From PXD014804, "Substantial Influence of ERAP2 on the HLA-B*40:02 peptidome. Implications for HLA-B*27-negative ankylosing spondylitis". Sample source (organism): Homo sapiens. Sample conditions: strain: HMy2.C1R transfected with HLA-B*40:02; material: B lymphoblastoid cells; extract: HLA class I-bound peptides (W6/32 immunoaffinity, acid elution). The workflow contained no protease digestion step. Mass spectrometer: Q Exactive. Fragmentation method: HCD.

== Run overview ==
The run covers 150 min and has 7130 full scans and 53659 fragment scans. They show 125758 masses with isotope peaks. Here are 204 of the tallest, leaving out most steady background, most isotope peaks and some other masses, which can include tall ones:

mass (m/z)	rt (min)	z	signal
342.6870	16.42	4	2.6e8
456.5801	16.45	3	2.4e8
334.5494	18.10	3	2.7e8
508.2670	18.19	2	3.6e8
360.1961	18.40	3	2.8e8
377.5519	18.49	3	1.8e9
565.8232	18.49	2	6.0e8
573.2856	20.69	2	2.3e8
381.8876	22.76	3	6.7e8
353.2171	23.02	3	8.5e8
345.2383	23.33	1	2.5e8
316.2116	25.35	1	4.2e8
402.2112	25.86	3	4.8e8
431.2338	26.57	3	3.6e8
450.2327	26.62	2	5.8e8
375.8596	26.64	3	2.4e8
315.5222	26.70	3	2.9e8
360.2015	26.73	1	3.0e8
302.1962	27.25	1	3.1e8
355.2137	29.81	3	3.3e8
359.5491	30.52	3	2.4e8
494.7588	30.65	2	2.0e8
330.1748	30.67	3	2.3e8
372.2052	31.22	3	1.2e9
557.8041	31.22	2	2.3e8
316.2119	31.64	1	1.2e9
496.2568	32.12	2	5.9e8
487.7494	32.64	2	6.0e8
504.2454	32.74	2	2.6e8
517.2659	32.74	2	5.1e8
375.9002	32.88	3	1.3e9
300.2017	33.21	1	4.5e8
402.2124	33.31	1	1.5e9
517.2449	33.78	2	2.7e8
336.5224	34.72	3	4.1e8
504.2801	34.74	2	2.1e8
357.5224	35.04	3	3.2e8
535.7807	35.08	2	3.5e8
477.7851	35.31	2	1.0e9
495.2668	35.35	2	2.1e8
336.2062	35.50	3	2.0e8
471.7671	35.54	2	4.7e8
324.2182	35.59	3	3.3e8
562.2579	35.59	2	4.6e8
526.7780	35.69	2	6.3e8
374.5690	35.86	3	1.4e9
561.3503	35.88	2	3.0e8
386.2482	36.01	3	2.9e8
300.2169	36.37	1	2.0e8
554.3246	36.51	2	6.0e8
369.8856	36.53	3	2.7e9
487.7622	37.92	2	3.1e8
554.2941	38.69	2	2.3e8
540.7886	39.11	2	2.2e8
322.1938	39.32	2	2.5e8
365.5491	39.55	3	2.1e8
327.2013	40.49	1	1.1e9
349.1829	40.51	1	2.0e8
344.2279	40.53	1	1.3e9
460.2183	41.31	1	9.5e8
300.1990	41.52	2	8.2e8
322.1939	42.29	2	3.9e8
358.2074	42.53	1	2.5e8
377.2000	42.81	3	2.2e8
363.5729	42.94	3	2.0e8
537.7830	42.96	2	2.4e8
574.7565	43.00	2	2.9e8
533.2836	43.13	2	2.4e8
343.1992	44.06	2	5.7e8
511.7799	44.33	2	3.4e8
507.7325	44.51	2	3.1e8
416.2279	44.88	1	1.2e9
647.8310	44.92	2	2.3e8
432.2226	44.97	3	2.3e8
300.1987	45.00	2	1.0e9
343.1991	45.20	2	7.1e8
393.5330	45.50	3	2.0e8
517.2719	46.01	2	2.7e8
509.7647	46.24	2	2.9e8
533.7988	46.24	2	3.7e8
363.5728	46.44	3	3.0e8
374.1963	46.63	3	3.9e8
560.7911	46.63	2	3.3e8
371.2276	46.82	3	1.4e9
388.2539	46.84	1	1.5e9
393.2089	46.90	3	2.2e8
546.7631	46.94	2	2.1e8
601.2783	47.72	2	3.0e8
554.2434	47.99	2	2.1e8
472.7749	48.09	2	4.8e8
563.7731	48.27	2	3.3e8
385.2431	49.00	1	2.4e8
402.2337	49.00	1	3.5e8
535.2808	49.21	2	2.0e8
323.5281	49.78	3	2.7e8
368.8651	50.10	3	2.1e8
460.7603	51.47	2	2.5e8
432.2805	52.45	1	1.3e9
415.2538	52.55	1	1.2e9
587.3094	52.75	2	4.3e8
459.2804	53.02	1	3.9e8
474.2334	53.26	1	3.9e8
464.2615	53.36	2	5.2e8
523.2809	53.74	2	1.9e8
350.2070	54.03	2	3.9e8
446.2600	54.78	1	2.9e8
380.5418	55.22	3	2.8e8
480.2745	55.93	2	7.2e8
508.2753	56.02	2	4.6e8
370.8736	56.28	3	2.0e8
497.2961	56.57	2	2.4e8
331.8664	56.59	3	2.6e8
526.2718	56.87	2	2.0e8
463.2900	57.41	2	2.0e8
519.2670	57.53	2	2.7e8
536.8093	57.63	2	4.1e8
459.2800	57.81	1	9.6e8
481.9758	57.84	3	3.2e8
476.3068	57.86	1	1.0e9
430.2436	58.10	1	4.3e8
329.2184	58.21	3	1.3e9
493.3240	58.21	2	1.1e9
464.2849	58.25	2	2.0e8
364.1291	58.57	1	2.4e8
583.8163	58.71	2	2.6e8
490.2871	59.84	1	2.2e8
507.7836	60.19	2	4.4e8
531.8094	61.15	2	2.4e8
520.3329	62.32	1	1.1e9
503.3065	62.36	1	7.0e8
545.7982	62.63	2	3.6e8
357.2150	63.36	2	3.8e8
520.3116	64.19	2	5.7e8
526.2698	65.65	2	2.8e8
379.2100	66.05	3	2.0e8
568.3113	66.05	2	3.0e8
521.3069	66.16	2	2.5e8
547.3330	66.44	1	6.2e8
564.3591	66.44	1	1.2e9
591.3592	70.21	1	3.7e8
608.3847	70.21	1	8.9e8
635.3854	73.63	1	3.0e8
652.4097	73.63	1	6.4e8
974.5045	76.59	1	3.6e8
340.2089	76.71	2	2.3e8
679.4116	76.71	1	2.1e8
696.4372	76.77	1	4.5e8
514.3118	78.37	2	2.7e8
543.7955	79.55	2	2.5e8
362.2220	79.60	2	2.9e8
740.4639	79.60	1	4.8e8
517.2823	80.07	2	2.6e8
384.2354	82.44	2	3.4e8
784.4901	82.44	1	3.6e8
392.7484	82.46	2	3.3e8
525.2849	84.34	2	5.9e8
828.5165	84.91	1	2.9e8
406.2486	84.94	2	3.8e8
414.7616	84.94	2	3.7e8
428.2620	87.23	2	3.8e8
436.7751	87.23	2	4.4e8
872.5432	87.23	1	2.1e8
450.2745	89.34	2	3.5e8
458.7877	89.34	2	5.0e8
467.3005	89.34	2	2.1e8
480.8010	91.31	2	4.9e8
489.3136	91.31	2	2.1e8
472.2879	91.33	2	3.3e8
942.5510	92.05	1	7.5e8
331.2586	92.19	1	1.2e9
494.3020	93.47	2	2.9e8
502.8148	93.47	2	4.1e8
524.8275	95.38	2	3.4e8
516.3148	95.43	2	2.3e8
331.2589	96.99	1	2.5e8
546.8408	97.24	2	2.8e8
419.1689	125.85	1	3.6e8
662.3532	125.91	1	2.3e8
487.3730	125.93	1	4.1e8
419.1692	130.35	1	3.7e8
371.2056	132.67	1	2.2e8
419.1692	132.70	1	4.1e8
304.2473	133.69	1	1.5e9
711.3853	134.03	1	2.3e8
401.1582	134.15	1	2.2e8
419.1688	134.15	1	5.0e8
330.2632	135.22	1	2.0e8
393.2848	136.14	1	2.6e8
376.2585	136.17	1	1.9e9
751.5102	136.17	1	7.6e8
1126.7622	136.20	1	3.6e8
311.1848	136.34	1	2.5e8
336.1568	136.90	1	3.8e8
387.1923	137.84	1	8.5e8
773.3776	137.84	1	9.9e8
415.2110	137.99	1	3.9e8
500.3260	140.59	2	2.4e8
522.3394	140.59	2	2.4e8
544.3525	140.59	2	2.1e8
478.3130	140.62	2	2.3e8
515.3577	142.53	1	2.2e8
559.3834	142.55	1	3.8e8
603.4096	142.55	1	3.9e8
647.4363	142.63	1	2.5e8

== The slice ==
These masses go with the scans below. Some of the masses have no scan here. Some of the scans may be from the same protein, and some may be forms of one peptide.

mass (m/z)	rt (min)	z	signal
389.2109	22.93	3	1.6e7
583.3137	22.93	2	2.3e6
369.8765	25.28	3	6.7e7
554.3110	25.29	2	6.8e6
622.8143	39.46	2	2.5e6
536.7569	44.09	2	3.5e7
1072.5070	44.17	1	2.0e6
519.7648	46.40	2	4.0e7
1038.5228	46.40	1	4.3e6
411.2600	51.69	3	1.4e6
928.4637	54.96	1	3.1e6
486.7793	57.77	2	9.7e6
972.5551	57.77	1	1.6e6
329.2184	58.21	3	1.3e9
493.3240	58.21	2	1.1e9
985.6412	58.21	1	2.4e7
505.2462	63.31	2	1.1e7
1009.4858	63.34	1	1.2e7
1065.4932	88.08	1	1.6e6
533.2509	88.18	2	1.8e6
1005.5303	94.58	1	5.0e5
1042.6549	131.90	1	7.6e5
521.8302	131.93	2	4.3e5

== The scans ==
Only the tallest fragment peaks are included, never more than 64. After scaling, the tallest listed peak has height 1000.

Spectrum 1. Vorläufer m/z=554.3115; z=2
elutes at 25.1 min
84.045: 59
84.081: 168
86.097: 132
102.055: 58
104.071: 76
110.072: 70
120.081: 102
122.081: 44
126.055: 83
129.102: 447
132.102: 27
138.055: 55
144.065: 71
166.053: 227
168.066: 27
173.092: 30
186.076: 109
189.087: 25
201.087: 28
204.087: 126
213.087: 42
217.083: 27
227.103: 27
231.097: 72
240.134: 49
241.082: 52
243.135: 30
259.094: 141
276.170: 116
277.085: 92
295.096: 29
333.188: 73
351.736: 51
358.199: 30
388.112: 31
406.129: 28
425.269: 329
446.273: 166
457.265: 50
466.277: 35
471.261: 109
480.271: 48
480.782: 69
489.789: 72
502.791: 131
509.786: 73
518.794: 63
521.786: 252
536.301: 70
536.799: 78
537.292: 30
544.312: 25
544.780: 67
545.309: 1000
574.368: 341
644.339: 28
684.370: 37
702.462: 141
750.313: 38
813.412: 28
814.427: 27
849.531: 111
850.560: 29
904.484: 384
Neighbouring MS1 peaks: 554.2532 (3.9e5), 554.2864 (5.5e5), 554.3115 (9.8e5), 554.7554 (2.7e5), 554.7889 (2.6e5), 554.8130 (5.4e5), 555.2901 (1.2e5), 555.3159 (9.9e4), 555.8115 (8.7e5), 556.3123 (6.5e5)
Peak identities: {"333.19": "y3", "446.27": "y4", "574.37": "y5", "702.46": "y6", "351.74": "y6(2+)", "849.53": "y7", "425.27": "y7(2+)", "489.79": "y8(2+)", "259.09": "b2", "466.28": "b7(2+)", "509.79": "b8(2+)", "480.78": "y8-18(2+)", "241.08": "b2-18", "644.34": "b5-18", "457.27": "b7-18(2+)", "102.06": "a1", "231.10": "a2", "545.31": "precursor-18(2+)", "276.17": "internal FK", "84.05": "E-18 immonium", "84.08": "K-17 immonium", "86.10": "L/I immonium", "120.08": "F immonium"}
Putative peptide: EEFKKIRSA
Conf.: very high

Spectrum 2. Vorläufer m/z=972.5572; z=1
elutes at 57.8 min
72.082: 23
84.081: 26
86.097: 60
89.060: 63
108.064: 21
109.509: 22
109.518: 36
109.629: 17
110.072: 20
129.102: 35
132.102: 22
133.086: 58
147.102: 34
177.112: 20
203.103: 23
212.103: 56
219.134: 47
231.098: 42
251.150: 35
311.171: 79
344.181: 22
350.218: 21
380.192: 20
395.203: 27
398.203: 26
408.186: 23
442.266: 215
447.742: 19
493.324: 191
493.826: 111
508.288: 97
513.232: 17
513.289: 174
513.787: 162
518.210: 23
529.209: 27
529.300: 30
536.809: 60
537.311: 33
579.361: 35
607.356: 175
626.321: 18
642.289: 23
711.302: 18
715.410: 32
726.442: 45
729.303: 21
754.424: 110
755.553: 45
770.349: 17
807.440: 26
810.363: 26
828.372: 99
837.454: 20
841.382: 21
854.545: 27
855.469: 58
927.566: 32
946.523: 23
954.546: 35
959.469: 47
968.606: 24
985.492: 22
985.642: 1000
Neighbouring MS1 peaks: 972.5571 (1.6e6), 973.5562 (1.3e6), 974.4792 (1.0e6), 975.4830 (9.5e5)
Peak identities: {"219.13": "y2", "715.41": "y6", "395.20": "b3", "508.29": "b4", "607.36": "b5", "754.42": "b6", "855.47": "b7", "837.45": "b7-18", "579.36": "a5", "954.55": "precursor-18", "72.08": "V immonium", "84.08": "K-17 immonium", "86.10": "L/I immonium", "110.07": "H immonium"}
Putative peptide: KEHLVFTV
Conf.: high

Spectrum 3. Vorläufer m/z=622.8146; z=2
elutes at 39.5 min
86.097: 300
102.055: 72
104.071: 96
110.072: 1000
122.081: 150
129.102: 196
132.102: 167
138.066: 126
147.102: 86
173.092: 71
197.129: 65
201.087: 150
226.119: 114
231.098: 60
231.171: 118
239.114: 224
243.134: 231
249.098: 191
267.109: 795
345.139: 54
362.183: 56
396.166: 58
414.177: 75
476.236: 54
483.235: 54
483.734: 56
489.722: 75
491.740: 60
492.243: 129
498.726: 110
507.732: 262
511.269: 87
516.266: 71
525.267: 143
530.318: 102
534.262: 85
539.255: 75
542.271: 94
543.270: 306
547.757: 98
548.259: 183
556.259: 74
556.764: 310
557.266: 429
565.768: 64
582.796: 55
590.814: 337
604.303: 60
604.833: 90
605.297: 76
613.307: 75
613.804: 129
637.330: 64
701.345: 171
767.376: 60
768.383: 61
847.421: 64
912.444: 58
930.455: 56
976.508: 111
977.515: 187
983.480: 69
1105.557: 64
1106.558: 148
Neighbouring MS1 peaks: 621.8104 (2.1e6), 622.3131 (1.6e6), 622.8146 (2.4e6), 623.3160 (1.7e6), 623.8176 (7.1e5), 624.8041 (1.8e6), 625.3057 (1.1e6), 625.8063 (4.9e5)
Peak identities: {"132.10": "y1", "231.17": "y2", "267.11": "b2", "637.33": "b5", "507.73": "b8(2+)", "557.27": "b9(2+)", "847.42": "y7-18", "249.10": "b2-18", "362.18": "b3-18", "498.73": "b8-18(2+)", "548.26": "b9-18(2+)", "239.11": "a2", "590.81": "precursor-64(2+)", "613.80": "precursor-18(2+)", "231.10": "internal TE", "243.13": "internal EL", "86.10": "L/I immonium", "102.06": "E immonium", "110.07": "H immonium"}
Putative peptide: HELEKM[Oxidation]TEVL
Conf.: high
Further peaks fit a co-eluting peptide: HEFKPQSGAEI [z=2] - b3 414.18, y5 476.24, b4 542.27, y7 701.35, y9 976.51, y10 1105.56

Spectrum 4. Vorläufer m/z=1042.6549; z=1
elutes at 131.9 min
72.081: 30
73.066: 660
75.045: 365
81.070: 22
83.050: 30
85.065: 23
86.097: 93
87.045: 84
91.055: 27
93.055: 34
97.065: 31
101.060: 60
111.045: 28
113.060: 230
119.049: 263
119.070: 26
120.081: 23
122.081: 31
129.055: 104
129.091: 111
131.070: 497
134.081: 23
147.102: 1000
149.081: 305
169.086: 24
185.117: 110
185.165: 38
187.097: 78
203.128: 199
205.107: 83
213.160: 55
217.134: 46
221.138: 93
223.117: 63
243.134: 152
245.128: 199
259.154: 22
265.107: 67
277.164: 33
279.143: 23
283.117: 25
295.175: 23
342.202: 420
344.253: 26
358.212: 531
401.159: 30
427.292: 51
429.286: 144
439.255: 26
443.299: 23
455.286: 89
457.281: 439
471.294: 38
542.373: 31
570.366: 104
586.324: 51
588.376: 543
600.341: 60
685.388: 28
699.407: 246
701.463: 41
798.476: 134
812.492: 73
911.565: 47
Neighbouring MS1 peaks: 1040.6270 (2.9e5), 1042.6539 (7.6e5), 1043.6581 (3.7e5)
Peak identities: {"344.25": "y3", "588.38": "y5", "701.46": "y6", "243.13": "b2", "342.20": "b3", "455.29": "b4", "699.41": "b6", "812.49": "b7", "911.57": "b8", "213.16": "y2-18", "427.29": "a4", "358.21": "internal IPF", "439.26": "internal EVIP", "457.28": "internal VIPF", "471.29": "internal IPFL", "72.08": "V immonium", "86.10": "L/I immonium", "120.08": "F immonium"}
Putative peptide: IEVIPFLVL
Conf.: very high

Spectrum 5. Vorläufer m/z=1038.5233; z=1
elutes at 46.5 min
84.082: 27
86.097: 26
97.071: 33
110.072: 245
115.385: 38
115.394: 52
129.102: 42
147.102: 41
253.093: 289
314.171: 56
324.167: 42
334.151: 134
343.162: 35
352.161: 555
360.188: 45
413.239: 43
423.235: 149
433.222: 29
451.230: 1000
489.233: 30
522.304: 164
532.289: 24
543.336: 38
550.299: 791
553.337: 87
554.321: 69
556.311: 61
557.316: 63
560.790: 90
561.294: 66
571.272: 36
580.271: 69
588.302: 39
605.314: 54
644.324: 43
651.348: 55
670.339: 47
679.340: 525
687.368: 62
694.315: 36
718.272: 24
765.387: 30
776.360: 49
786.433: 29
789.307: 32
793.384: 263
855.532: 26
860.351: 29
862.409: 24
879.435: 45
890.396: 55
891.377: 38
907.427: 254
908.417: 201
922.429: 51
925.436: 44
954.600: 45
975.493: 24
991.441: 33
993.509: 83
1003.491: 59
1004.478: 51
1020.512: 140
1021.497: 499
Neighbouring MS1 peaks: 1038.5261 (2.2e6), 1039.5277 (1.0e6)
Peak identities: {"360.19": "y3", "489.23": "y4", "588.30": "y5", "687.37": "y6", "786.43": "y7", "253.09": "b2", "352.16": "b3", "451.23": "b4", "550.30": "b5", "679.34": "b6", "793.38": "b7", "907.43": "b8", "571.27": "y5-17", "670.34": "y6-17", "433.22": "b4-18", "532.29": "b5-18", "776.36": "b7-17", "890.40": "b8-17", "324.17": "a3", "423.24": "a4", "522.30": "a5", "651.35": "a6", "765.39": "a7", "879.44": "a8", "1020.51": "precursor-18", "1021.50": "precursor-17", "314.17": "internal DVV", "343.16": "internal VEN", "413.24": "internal DVVV", "86.10": "L/I immonium", "110.07": "H immonium"}
Putative peptide: HDVVVENNL
Conf.: very high

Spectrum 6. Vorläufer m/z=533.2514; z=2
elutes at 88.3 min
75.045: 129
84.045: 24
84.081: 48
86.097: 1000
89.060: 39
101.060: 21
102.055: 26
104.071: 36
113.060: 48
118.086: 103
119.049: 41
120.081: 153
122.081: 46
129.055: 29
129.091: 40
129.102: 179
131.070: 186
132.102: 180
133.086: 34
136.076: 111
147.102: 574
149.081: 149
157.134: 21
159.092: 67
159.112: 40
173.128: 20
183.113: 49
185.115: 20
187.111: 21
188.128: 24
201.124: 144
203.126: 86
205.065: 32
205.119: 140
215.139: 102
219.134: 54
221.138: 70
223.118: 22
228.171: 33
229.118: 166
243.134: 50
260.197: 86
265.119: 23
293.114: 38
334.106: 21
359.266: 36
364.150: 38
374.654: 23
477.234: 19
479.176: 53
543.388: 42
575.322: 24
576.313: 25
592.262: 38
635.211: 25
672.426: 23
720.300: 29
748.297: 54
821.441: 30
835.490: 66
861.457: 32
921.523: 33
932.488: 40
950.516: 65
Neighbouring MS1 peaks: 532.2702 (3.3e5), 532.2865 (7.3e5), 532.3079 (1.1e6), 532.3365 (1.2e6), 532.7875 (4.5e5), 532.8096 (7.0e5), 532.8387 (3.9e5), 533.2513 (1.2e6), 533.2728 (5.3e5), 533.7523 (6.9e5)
Peak identities: {"118.09": "y1", "205.12": "y2", "229.12": "b2", "748.30": "b6", "187.11": "y2-18", "201.12": "a2", "720.30": "a6", "334.11": "internal EGM[Oxidation]", "84.05": "E-18 immonium", "86.10": "L/I immonium", "102.06": "E immonium", "159.09": "W immonium"}
Putative peptide: IDWEGM[Oxidation]ISV
Conf.: high
Further peaks fit a co-eluting peptide: IDYEAIVKL [z=2] - y1 132.10, y2 260.20, y3 359.27, y5 543.39, b5 592.26, y6 672.43, y7 835.49, y8 950.52

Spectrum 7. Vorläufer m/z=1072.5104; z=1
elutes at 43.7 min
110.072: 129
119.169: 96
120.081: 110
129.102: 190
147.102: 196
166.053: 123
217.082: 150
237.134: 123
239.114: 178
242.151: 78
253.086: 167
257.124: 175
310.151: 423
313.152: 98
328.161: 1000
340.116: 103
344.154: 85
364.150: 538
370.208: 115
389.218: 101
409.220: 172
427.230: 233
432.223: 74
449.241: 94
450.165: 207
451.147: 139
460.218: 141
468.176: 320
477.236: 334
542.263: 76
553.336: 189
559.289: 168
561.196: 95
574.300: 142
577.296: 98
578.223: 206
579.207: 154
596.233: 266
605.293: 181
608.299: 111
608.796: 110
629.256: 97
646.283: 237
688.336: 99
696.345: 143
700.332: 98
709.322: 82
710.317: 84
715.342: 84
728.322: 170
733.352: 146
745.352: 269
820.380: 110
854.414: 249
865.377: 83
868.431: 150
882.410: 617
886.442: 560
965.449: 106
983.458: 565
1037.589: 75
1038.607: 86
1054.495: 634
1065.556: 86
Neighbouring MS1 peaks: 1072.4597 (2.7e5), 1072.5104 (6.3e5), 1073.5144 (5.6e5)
Peak identities: {"328.16": "y3", "427.23": "y4", "574.30": "y5", "688.34": "y6", "886.44": "y8", "646.28": "b6", "745.35": "b7", "882.41": "b8", "983.46": "b9", "310.15": "y3-18", "409.22": "y4-18", "868.43": "y8-18", "629.26": "b6-17", "728.32": "b7-17", "865.38": "b8-17", "965.45": "b9-18", "854.41": "a8", "1054.50": "precursor-18", "237.13": "internal VH", "239.11": "internal HT", "313.15": "internal PTN", "460.22": "internal PTNF", "559.29": "internal PTNFV", "696.35": "internal PTNFVH", "110.07": "H immonium", "120.08": "F immonium"}
Putative peptide: GEPTNFVHTA
Conf.: very high

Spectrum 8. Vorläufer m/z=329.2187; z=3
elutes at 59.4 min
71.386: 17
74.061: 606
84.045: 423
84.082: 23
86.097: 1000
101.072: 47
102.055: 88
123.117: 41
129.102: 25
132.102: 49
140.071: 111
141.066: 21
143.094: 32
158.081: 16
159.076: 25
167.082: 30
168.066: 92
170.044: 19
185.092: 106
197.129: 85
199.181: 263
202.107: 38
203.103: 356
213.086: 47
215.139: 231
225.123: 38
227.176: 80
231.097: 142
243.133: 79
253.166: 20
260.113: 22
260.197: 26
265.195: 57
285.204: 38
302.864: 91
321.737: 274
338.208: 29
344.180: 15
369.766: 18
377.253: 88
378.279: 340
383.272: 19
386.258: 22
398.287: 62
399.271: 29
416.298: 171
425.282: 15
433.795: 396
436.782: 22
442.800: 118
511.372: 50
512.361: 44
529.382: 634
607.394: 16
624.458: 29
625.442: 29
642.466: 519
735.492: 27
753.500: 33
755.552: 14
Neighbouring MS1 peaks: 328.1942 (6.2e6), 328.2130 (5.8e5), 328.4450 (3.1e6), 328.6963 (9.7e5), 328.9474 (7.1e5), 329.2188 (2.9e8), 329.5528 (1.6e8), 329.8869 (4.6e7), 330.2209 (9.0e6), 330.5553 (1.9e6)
Peak identities: {"132.10": "y1", "260.20": "y2", "416.30": "y3", "529.38": "y4", "265.20": "y4(2+)", "642.47": "y5", "321.74": "y5(2+)", "755.55": "y6", "378.28": "y6(2+)", "442.80": "y7(2+)", "231.10": "b2", "344.18": "b3", "398.29": "y3-18", "399.27": "y3-17", "511.37": "y4-18", "512.36": "y4-17", "625.44": "y5-17", "369.77": "y6-17(2+)", "433.80": "y7-18(2+)", "213.09": "b2-18", "74.06": "a1", "203.10": "a2", "199.18": "internal LL-28", "215.14": "internal EL-28", "225.12": "internal EL-18", "227.18": "internal LL", "243.13": "internal EL", "285.20": "internal RK", "84.05": "E-18 immonium", "84.08": "K-17 immonium", "86.10": "L/I immonium", "102.06": "E immonium"}
Putative peptide: TELLIRKL
Conf.: very high

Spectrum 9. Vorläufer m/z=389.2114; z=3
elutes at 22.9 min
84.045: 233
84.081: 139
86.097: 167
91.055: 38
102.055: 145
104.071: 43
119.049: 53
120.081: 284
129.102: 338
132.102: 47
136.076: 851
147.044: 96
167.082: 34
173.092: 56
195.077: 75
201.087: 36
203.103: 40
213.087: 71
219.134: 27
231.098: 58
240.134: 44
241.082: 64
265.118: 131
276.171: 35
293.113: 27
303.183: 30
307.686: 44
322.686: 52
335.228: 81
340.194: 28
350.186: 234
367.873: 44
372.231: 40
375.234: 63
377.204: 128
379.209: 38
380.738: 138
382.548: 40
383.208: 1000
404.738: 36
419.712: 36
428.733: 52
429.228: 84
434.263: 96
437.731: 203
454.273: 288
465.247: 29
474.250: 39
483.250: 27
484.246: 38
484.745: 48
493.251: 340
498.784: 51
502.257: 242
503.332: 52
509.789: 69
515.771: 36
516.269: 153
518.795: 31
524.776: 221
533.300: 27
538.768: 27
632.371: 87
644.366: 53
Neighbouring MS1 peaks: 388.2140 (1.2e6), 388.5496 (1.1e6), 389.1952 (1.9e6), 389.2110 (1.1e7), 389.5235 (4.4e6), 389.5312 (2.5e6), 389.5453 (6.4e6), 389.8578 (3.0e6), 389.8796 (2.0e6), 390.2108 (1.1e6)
Peak identities: {"219.13": "y2", "375.23": "y3", "503.33": "y4", "632.37": "y5", "380.74": "y6(2+)", "454.27": "y7(2+)", "303.18": "y7(3+)", "518.80": "y8(2+)", "474.25": "b7(2+)", "524.78": "b8(2+)", "307.69": "y5-18(2+)", "372.23": "y6-17(2+)", "509.79": "y8-18(2+)", "241.08": "b2-18", "465.25": "b7-18(2+)", "515.77": "b8-18(2+)", "516.27": "b8-17(2+)", "102.06": "a1", "231.10": "a2", "383.21": "precursor-18(3+)", "84.05": "E-18 immonium", "84.08": "K-17 immonium", "120.08": "F immonium"}
Putative peptide: EEFKEKRTV
Conf.: very high

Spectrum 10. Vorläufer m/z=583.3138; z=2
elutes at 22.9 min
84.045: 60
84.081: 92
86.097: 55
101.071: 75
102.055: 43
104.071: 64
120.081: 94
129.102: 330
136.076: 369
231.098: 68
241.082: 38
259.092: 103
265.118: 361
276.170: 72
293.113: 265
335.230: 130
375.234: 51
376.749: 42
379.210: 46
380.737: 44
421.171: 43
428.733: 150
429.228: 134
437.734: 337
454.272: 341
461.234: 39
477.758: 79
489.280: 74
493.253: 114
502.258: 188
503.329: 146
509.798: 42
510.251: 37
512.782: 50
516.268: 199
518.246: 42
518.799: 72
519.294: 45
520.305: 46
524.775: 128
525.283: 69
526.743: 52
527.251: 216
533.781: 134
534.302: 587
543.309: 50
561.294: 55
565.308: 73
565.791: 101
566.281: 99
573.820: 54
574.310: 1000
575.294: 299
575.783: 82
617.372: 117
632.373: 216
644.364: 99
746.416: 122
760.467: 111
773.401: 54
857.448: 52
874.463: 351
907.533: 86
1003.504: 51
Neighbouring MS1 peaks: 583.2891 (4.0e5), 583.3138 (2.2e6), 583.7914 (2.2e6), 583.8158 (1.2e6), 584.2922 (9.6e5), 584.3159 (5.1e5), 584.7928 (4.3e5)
The same neutral mass as scan 9, in a different charge state and at about the same time. Shared peaks include that scan's b8(2+), y3, y4, y5, y6(2+) and y7(2+).
Peak identities: {"375.23": "y3", "503.33": "y4", "632.37": "y5", "760.47": "y6", "380.74": "y6(2+)", "907.53": "y7", "454.27": "y7(2+)", "259.09": "b2", "524.78": "b8(2+)", "241.08": "b2-18", "102.06": "a1", "231.10": "a2", "574.31": "precursor-18(2+)", "84.05": "E-18 immonium", "84.08": "K-17 immonium", "120.08": "F immonium"}
Putative peptide: EEFKEKRTV
Conf.: very high

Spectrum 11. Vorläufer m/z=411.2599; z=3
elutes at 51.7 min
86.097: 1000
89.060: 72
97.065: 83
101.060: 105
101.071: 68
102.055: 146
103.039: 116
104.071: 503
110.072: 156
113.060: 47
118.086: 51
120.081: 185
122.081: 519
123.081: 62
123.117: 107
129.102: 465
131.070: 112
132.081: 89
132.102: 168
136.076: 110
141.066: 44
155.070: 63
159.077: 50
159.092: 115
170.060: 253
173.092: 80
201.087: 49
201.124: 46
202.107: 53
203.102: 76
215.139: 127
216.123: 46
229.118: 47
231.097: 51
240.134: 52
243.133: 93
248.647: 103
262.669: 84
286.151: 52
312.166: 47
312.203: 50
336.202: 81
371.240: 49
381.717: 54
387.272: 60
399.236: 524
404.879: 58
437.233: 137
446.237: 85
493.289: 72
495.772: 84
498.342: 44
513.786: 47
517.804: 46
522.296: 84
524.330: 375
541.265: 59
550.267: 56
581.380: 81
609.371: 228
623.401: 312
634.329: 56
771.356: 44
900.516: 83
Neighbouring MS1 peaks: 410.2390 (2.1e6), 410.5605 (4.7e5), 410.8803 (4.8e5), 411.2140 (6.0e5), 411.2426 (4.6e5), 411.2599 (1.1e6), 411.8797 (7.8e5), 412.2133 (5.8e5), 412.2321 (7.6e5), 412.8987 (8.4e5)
Peak identities: {"132.10": "y1", "387.27": "y3", "524.33": "y4", "262.67": "y4(2+)", "623.40": "y5", "312.20": "y5(2+)", "286.15": "b2", "399.24": "b3", "248.65": "b4(2+)", "609.37": "b5", "240.13": "b4-17(2+)", "371.24": "a3", "581.38": "a5", "86.10": "L/I immonium", "102.06": "E immonium", "110.07": "H immonium"}
Putative peptide: REIPIVHRVL
Conf.: very high

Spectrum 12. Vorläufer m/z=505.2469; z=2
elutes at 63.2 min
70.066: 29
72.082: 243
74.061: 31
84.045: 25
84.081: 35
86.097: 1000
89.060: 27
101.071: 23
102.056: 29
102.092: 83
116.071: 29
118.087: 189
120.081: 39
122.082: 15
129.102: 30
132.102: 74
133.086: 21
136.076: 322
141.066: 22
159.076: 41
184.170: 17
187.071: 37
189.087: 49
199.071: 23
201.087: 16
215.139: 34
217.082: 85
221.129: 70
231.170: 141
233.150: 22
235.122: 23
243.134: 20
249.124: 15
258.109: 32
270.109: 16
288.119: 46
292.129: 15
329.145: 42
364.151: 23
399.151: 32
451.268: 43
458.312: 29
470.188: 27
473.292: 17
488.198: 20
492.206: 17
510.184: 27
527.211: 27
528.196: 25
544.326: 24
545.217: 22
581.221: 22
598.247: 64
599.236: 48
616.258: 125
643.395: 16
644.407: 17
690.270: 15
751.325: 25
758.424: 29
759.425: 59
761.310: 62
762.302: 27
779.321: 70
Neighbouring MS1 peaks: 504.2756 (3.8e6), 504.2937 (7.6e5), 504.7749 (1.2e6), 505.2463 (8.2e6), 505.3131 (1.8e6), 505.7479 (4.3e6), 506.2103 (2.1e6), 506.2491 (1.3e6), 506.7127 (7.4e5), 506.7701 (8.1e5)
Peak identities: {"118.09": "y1", "231.17": "y2", "258.11": "b2", "329.15": "b3", "545.22": "b5", "616.26": "b6", "779.32": "b7", "399.15": "b4-17", "527.21": "b5-18", "528.20": "b5-17", "598.25": "b6-18", "599.24": "b6-17", "761.31": "b7-18", "101.07": "a1", "751.33": "a7", "141.07": "internal AS-18", "159.08": "internal AS", "189.09": "internal SE-28", "199.07": "internal SE-18", "201.09": "internal EA", "217.08": "internal SE", "270.11": "internal EAS-18", "288.12": "internal EAS", "364.15": "internal EAY", "72.08": "V immonium", "84.05": "E-18 immonium", "86.10": "L/I immonium", "102.06": "E immonium", "136.08": "Y immonium"}
Putative peptide: QEASEAYLV
Conf.: very high

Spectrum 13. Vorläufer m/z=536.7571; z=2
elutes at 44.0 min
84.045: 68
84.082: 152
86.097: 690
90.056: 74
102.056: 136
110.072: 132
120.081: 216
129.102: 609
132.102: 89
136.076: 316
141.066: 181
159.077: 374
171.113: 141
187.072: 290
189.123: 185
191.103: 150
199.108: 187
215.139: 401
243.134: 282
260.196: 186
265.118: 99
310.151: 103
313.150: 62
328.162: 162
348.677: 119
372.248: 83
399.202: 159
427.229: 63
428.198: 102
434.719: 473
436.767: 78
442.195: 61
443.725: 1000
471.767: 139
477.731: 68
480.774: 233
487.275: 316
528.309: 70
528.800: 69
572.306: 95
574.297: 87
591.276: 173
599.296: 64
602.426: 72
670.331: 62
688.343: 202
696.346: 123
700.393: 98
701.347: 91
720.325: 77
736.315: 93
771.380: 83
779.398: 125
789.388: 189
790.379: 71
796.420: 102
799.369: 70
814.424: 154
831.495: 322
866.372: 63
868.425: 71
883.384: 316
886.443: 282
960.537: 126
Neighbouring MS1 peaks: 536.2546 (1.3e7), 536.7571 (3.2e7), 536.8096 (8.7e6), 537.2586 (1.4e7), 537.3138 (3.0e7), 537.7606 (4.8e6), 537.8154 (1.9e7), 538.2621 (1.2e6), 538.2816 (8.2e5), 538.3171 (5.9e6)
The same neutral mass as scan 7, at another charge and at about the same time. Shared peaks include that scan's y3, y4, y5, y6 and y8.
Peak identities: {"90.06": "y1", "191.10": "y2", "328.16": "y3", "427.23": "y4", "574.30": "y5", "688.34": "y6", "789.39": "y7", "886.44": "y8", "443.73": "y8(2+)", "187.07": "b2", "310.15": "y3-18", "670.33": "y6-18", "771.38": "y7-18", "868.43": "y8-18", "434.72": "y8-18(2+)", "159.08": "a2", "313.15": "internal PTN", "442.20": "internal EPTN", "696.35": "internal PTNFVH", "84.05": "E-18 immonium", "102.06": "E immonium", "110.07": "H immonium", "120.08": "F immonium"}
Putative peptide: GEPTNFVHTA
Conf.: very high
Further peaks fit a co-eluting peptide: LENDKTIKL [z=2] - y1 132.10, b2 243.13, y2 260.20, y5 602.43, b6 701.35, y7 831.50, y8 960.54

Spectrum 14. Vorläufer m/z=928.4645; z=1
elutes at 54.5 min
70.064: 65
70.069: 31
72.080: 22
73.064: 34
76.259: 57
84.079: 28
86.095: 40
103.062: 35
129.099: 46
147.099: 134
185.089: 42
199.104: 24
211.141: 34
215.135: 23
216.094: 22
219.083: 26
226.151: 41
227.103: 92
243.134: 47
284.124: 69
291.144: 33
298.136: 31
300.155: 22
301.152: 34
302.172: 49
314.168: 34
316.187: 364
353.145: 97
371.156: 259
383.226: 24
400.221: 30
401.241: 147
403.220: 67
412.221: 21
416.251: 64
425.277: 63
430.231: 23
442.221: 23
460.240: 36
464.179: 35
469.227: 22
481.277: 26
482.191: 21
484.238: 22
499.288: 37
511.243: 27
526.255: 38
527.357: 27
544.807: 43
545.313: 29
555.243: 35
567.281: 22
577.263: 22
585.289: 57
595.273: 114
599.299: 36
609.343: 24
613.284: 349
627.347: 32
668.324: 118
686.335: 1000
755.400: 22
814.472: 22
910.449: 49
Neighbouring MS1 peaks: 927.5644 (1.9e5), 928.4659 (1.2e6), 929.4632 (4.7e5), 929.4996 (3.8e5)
Peak identities: {"316.19": "y3", "403.22": "y4", "460.24": "y5", "686.34": "y7", "243.13": "b2", "469.23": "b4", "526.26": "b5", "613.28": "b6", "668.32": "y7-18", "595.27": "b6-18", "585.29": "a6", "910.45": "precursor-18", "227.10": "internal EP", "284.12": "internal PEG", "371.16": "internal PEGS", "555.24": "internal PEGSPS", "70.06": "P immonium", "86.10": "L/I immonium"}
Putative peptide: LEPEGSPSL
Conf.: very high

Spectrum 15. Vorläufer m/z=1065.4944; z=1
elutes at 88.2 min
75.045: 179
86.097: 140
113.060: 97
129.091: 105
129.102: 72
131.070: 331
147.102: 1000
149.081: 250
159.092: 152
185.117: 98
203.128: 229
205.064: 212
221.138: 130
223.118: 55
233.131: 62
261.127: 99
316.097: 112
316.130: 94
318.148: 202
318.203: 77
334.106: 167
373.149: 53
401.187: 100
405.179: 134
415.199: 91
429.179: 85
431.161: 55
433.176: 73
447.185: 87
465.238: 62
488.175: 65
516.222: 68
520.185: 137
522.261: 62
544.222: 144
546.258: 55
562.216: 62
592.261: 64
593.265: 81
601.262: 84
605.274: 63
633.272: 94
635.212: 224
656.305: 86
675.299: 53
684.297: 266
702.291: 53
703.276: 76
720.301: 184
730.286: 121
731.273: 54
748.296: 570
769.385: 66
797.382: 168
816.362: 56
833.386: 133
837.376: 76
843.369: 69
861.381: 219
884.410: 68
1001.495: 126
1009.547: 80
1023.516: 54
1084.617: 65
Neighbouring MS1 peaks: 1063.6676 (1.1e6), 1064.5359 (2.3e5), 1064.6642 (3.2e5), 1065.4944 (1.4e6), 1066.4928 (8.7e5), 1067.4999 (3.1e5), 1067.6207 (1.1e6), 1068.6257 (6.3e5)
Peak identities: {"318.20": "y3", "465.24": "y4", "522.26": "y5", "837.38": "y7", "415.20": "b3", "601.26": "b5", "748.30": "b6", "861.38": "b7", "684.30": "b6-64", "730.29": "b6-18", "797.38": "b7-64", "843.37": "b7-18", "884.41": "b8-64", "720.30": "a6", "833.39": "a7", "1001.50": "precursor-64", "316.10": "internal EGM[Oxidation]-18", "318.15": "internal GM[Oxidation]I", "334.11": "internal EGM[Oxidation]", "373.15": "internal WEG", "405.18": "internal GM[Oxidation]IS", "488.18": "internal DWEG", "520.19": "internal WEGM[Oxidation]", "86.10": "L/I immonium", "159.09": "W immonium"}
Putative peptide: IDWEGM[Oxidation]ISV
Conf.: very high

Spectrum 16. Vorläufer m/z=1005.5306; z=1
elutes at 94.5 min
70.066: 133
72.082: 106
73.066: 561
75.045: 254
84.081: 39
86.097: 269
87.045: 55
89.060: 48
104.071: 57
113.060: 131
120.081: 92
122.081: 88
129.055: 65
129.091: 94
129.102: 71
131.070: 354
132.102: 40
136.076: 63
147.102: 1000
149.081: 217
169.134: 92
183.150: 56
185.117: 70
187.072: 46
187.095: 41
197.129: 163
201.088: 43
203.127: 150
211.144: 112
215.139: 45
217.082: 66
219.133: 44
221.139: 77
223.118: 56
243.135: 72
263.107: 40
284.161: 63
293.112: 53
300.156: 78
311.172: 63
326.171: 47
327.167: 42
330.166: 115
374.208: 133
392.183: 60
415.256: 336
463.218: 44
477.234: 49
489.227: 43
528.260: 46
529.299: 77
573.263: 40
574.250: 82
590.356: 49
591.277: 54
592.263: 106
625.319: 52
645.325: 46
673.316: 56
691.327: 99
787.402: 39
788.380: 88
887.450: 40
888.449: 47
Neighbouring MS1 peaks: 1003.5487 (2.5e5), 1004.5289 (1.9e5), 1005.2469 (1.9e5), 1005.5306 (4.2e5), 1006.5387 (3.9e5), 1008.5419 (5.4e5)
Peak identities: {"132.10": "y1", "219.13": "y2", "415.26": "y4", "529.30": "y5", "217.08": "b2", "330.17": "b3", "477.23": "b4", "591.28": "b5", "787.40": "b7", "573.26": "b5-18", "574.25": "b5-17", "284.16": "internal PVS", "311.17": "internal NPV", "70.07": "P immonium", "72.08": "V immonium", "86.10": "L/I immonium", "120.08": "F immonium"}
Putative peptide: SELFNPVSL
Conf.: very high

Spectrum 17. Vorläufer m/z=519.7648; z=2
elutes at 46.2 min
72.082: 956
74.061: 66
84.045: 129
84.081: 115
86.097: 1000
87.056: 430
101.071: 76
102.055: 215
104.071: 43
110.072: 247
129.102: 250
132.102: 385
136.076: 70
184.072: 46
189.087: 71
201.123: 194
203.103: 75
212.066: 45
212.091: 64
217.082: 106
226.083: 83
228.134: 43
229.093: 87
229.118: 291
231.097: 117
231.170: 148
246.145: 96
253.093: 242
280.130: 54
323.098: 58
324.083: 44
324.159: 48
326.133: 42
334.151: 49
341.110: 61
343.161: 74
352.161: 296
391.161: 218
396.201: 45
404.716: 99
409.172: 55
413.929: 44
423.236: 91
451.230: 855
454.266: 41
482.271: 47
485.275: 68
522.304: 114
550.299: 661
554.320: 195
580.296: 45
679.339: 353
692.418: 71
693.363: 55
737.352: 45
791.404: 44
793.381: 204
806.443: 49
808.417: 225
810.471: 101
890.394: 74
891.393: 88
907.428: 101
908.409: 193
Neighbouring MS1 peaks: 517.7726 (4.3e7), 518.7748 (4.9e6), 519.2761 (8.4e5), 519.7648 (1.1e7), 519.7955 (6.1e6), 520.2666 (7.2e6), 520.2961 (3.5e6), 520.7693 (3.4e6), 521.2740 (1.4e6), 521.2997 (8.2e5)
The same neutral mass as scan 5, at another charge and at about the same time. Recurring here: that scan's b2, b3, b4, b5, b6, b7 and b8.
Peak identities: {"132.10": "y1", "246.15": "y2", "253.09": "b2", "352.16": "b3", "451.23": "b4", "550.30": "b5", "679.34": "b6", "793.38": "b7", "907.43": "b8", "228.13": "y2-18", "229.12": "y2-17", "343.16": "y3-17", "334.15": "b3-18", "890.39": "b8-17", "423.24": "a4", "522.30": "a5", "229.09": "internal NN", "72.08": "V immonium", "84.05": "E-18 immonium", "86.10": "L/I immonium", "87.06": "N immonium", "102.06": "E immonium", "110.07": "H immonium"}
Putative peptide: HDVVVENNL
Conf.: very high

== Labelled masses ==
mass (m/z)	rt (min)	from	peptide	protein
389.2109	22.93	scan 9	EEFKEKRTV	BOLA3
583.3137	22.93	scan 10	EEFKEKRTV	BOLA3
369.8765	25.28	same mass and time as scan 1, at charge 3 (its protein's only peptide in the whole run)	EEFKKIRSA	RGS16 (rests on one peptide)
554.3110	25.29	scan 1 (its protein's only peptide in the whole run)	EEFKKIRSA	RGS16 (rests on one peptide)
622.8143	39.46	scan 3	HELEKM[Oxidation]TEVL	TFIP11
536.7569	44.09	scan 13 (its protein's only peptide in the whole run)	GEPTNFVHTA	CDC42SE2 (rests on one peptide)
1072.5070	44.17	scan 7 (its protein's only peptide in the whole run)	GEPTNFVHTA	CDC42SE2 (rests on one peptide)
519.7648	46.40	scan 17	HDVVVENNL	RFC4
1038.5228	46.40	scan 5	HDVVVENNL	RFC4
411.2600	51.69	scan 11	REIPIVHRVL	SEC11A
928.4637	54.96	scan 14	LEPEGSPSL	MALT1
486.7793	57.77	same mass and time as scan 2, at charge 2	KEHLVFTV	MALT1
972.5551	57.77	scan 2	KEHLVFTV	MALT1
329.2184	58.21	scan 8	TELLIRKL	H3C15 (or a close relative)
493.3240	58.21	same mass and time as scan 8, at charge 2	TELLIRKL	H3C15 (or a close relative)
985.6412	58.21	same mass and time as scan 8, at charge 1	TELLIRKL	H3C15 (or a close relative)
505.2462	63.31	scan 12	QEASEAYLV	H3C15 (or a close relative)
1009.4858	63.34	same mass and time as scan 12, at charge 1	QEASEAYLV	H3C15 (or a close relative)
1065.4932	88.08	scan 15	IDWEGM[Oxidation]ISV	TFIP11
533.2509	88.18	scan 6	IDWEGM[Oxidation]ISV	TFIP11
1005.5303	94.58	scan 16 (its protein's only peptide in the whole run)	SELFNPVSL	POLR2M (rests on one peptide)
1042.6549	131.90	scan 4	IEVIPFLVL	NPC1
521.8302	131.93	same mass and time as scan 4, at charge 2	IEVIPFLVL	NPC1

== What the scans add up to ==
- Scans 2 and 14: 2 peptides of Mucosa-associated lymphoid tissue lymphoma translocation protein 1 (MALT1, Q9UDY8). These scans cover residues 82-90 and 679-686 of its 824 residues.
- Scans 3, 6 and 15: 2 peptides of Tuftelin-interacting protein 11 (TFIP11, Q9UBB9). These scans cover residues 354-363 and 639-647 of its 837 residues.
- Scans 8 and 12: 2 peptides of Histone H3.2 (H3C15, Q71DI3). These scans cover residues 59-66 and 94-102 of its 136 residues. Each could also come from a close relative.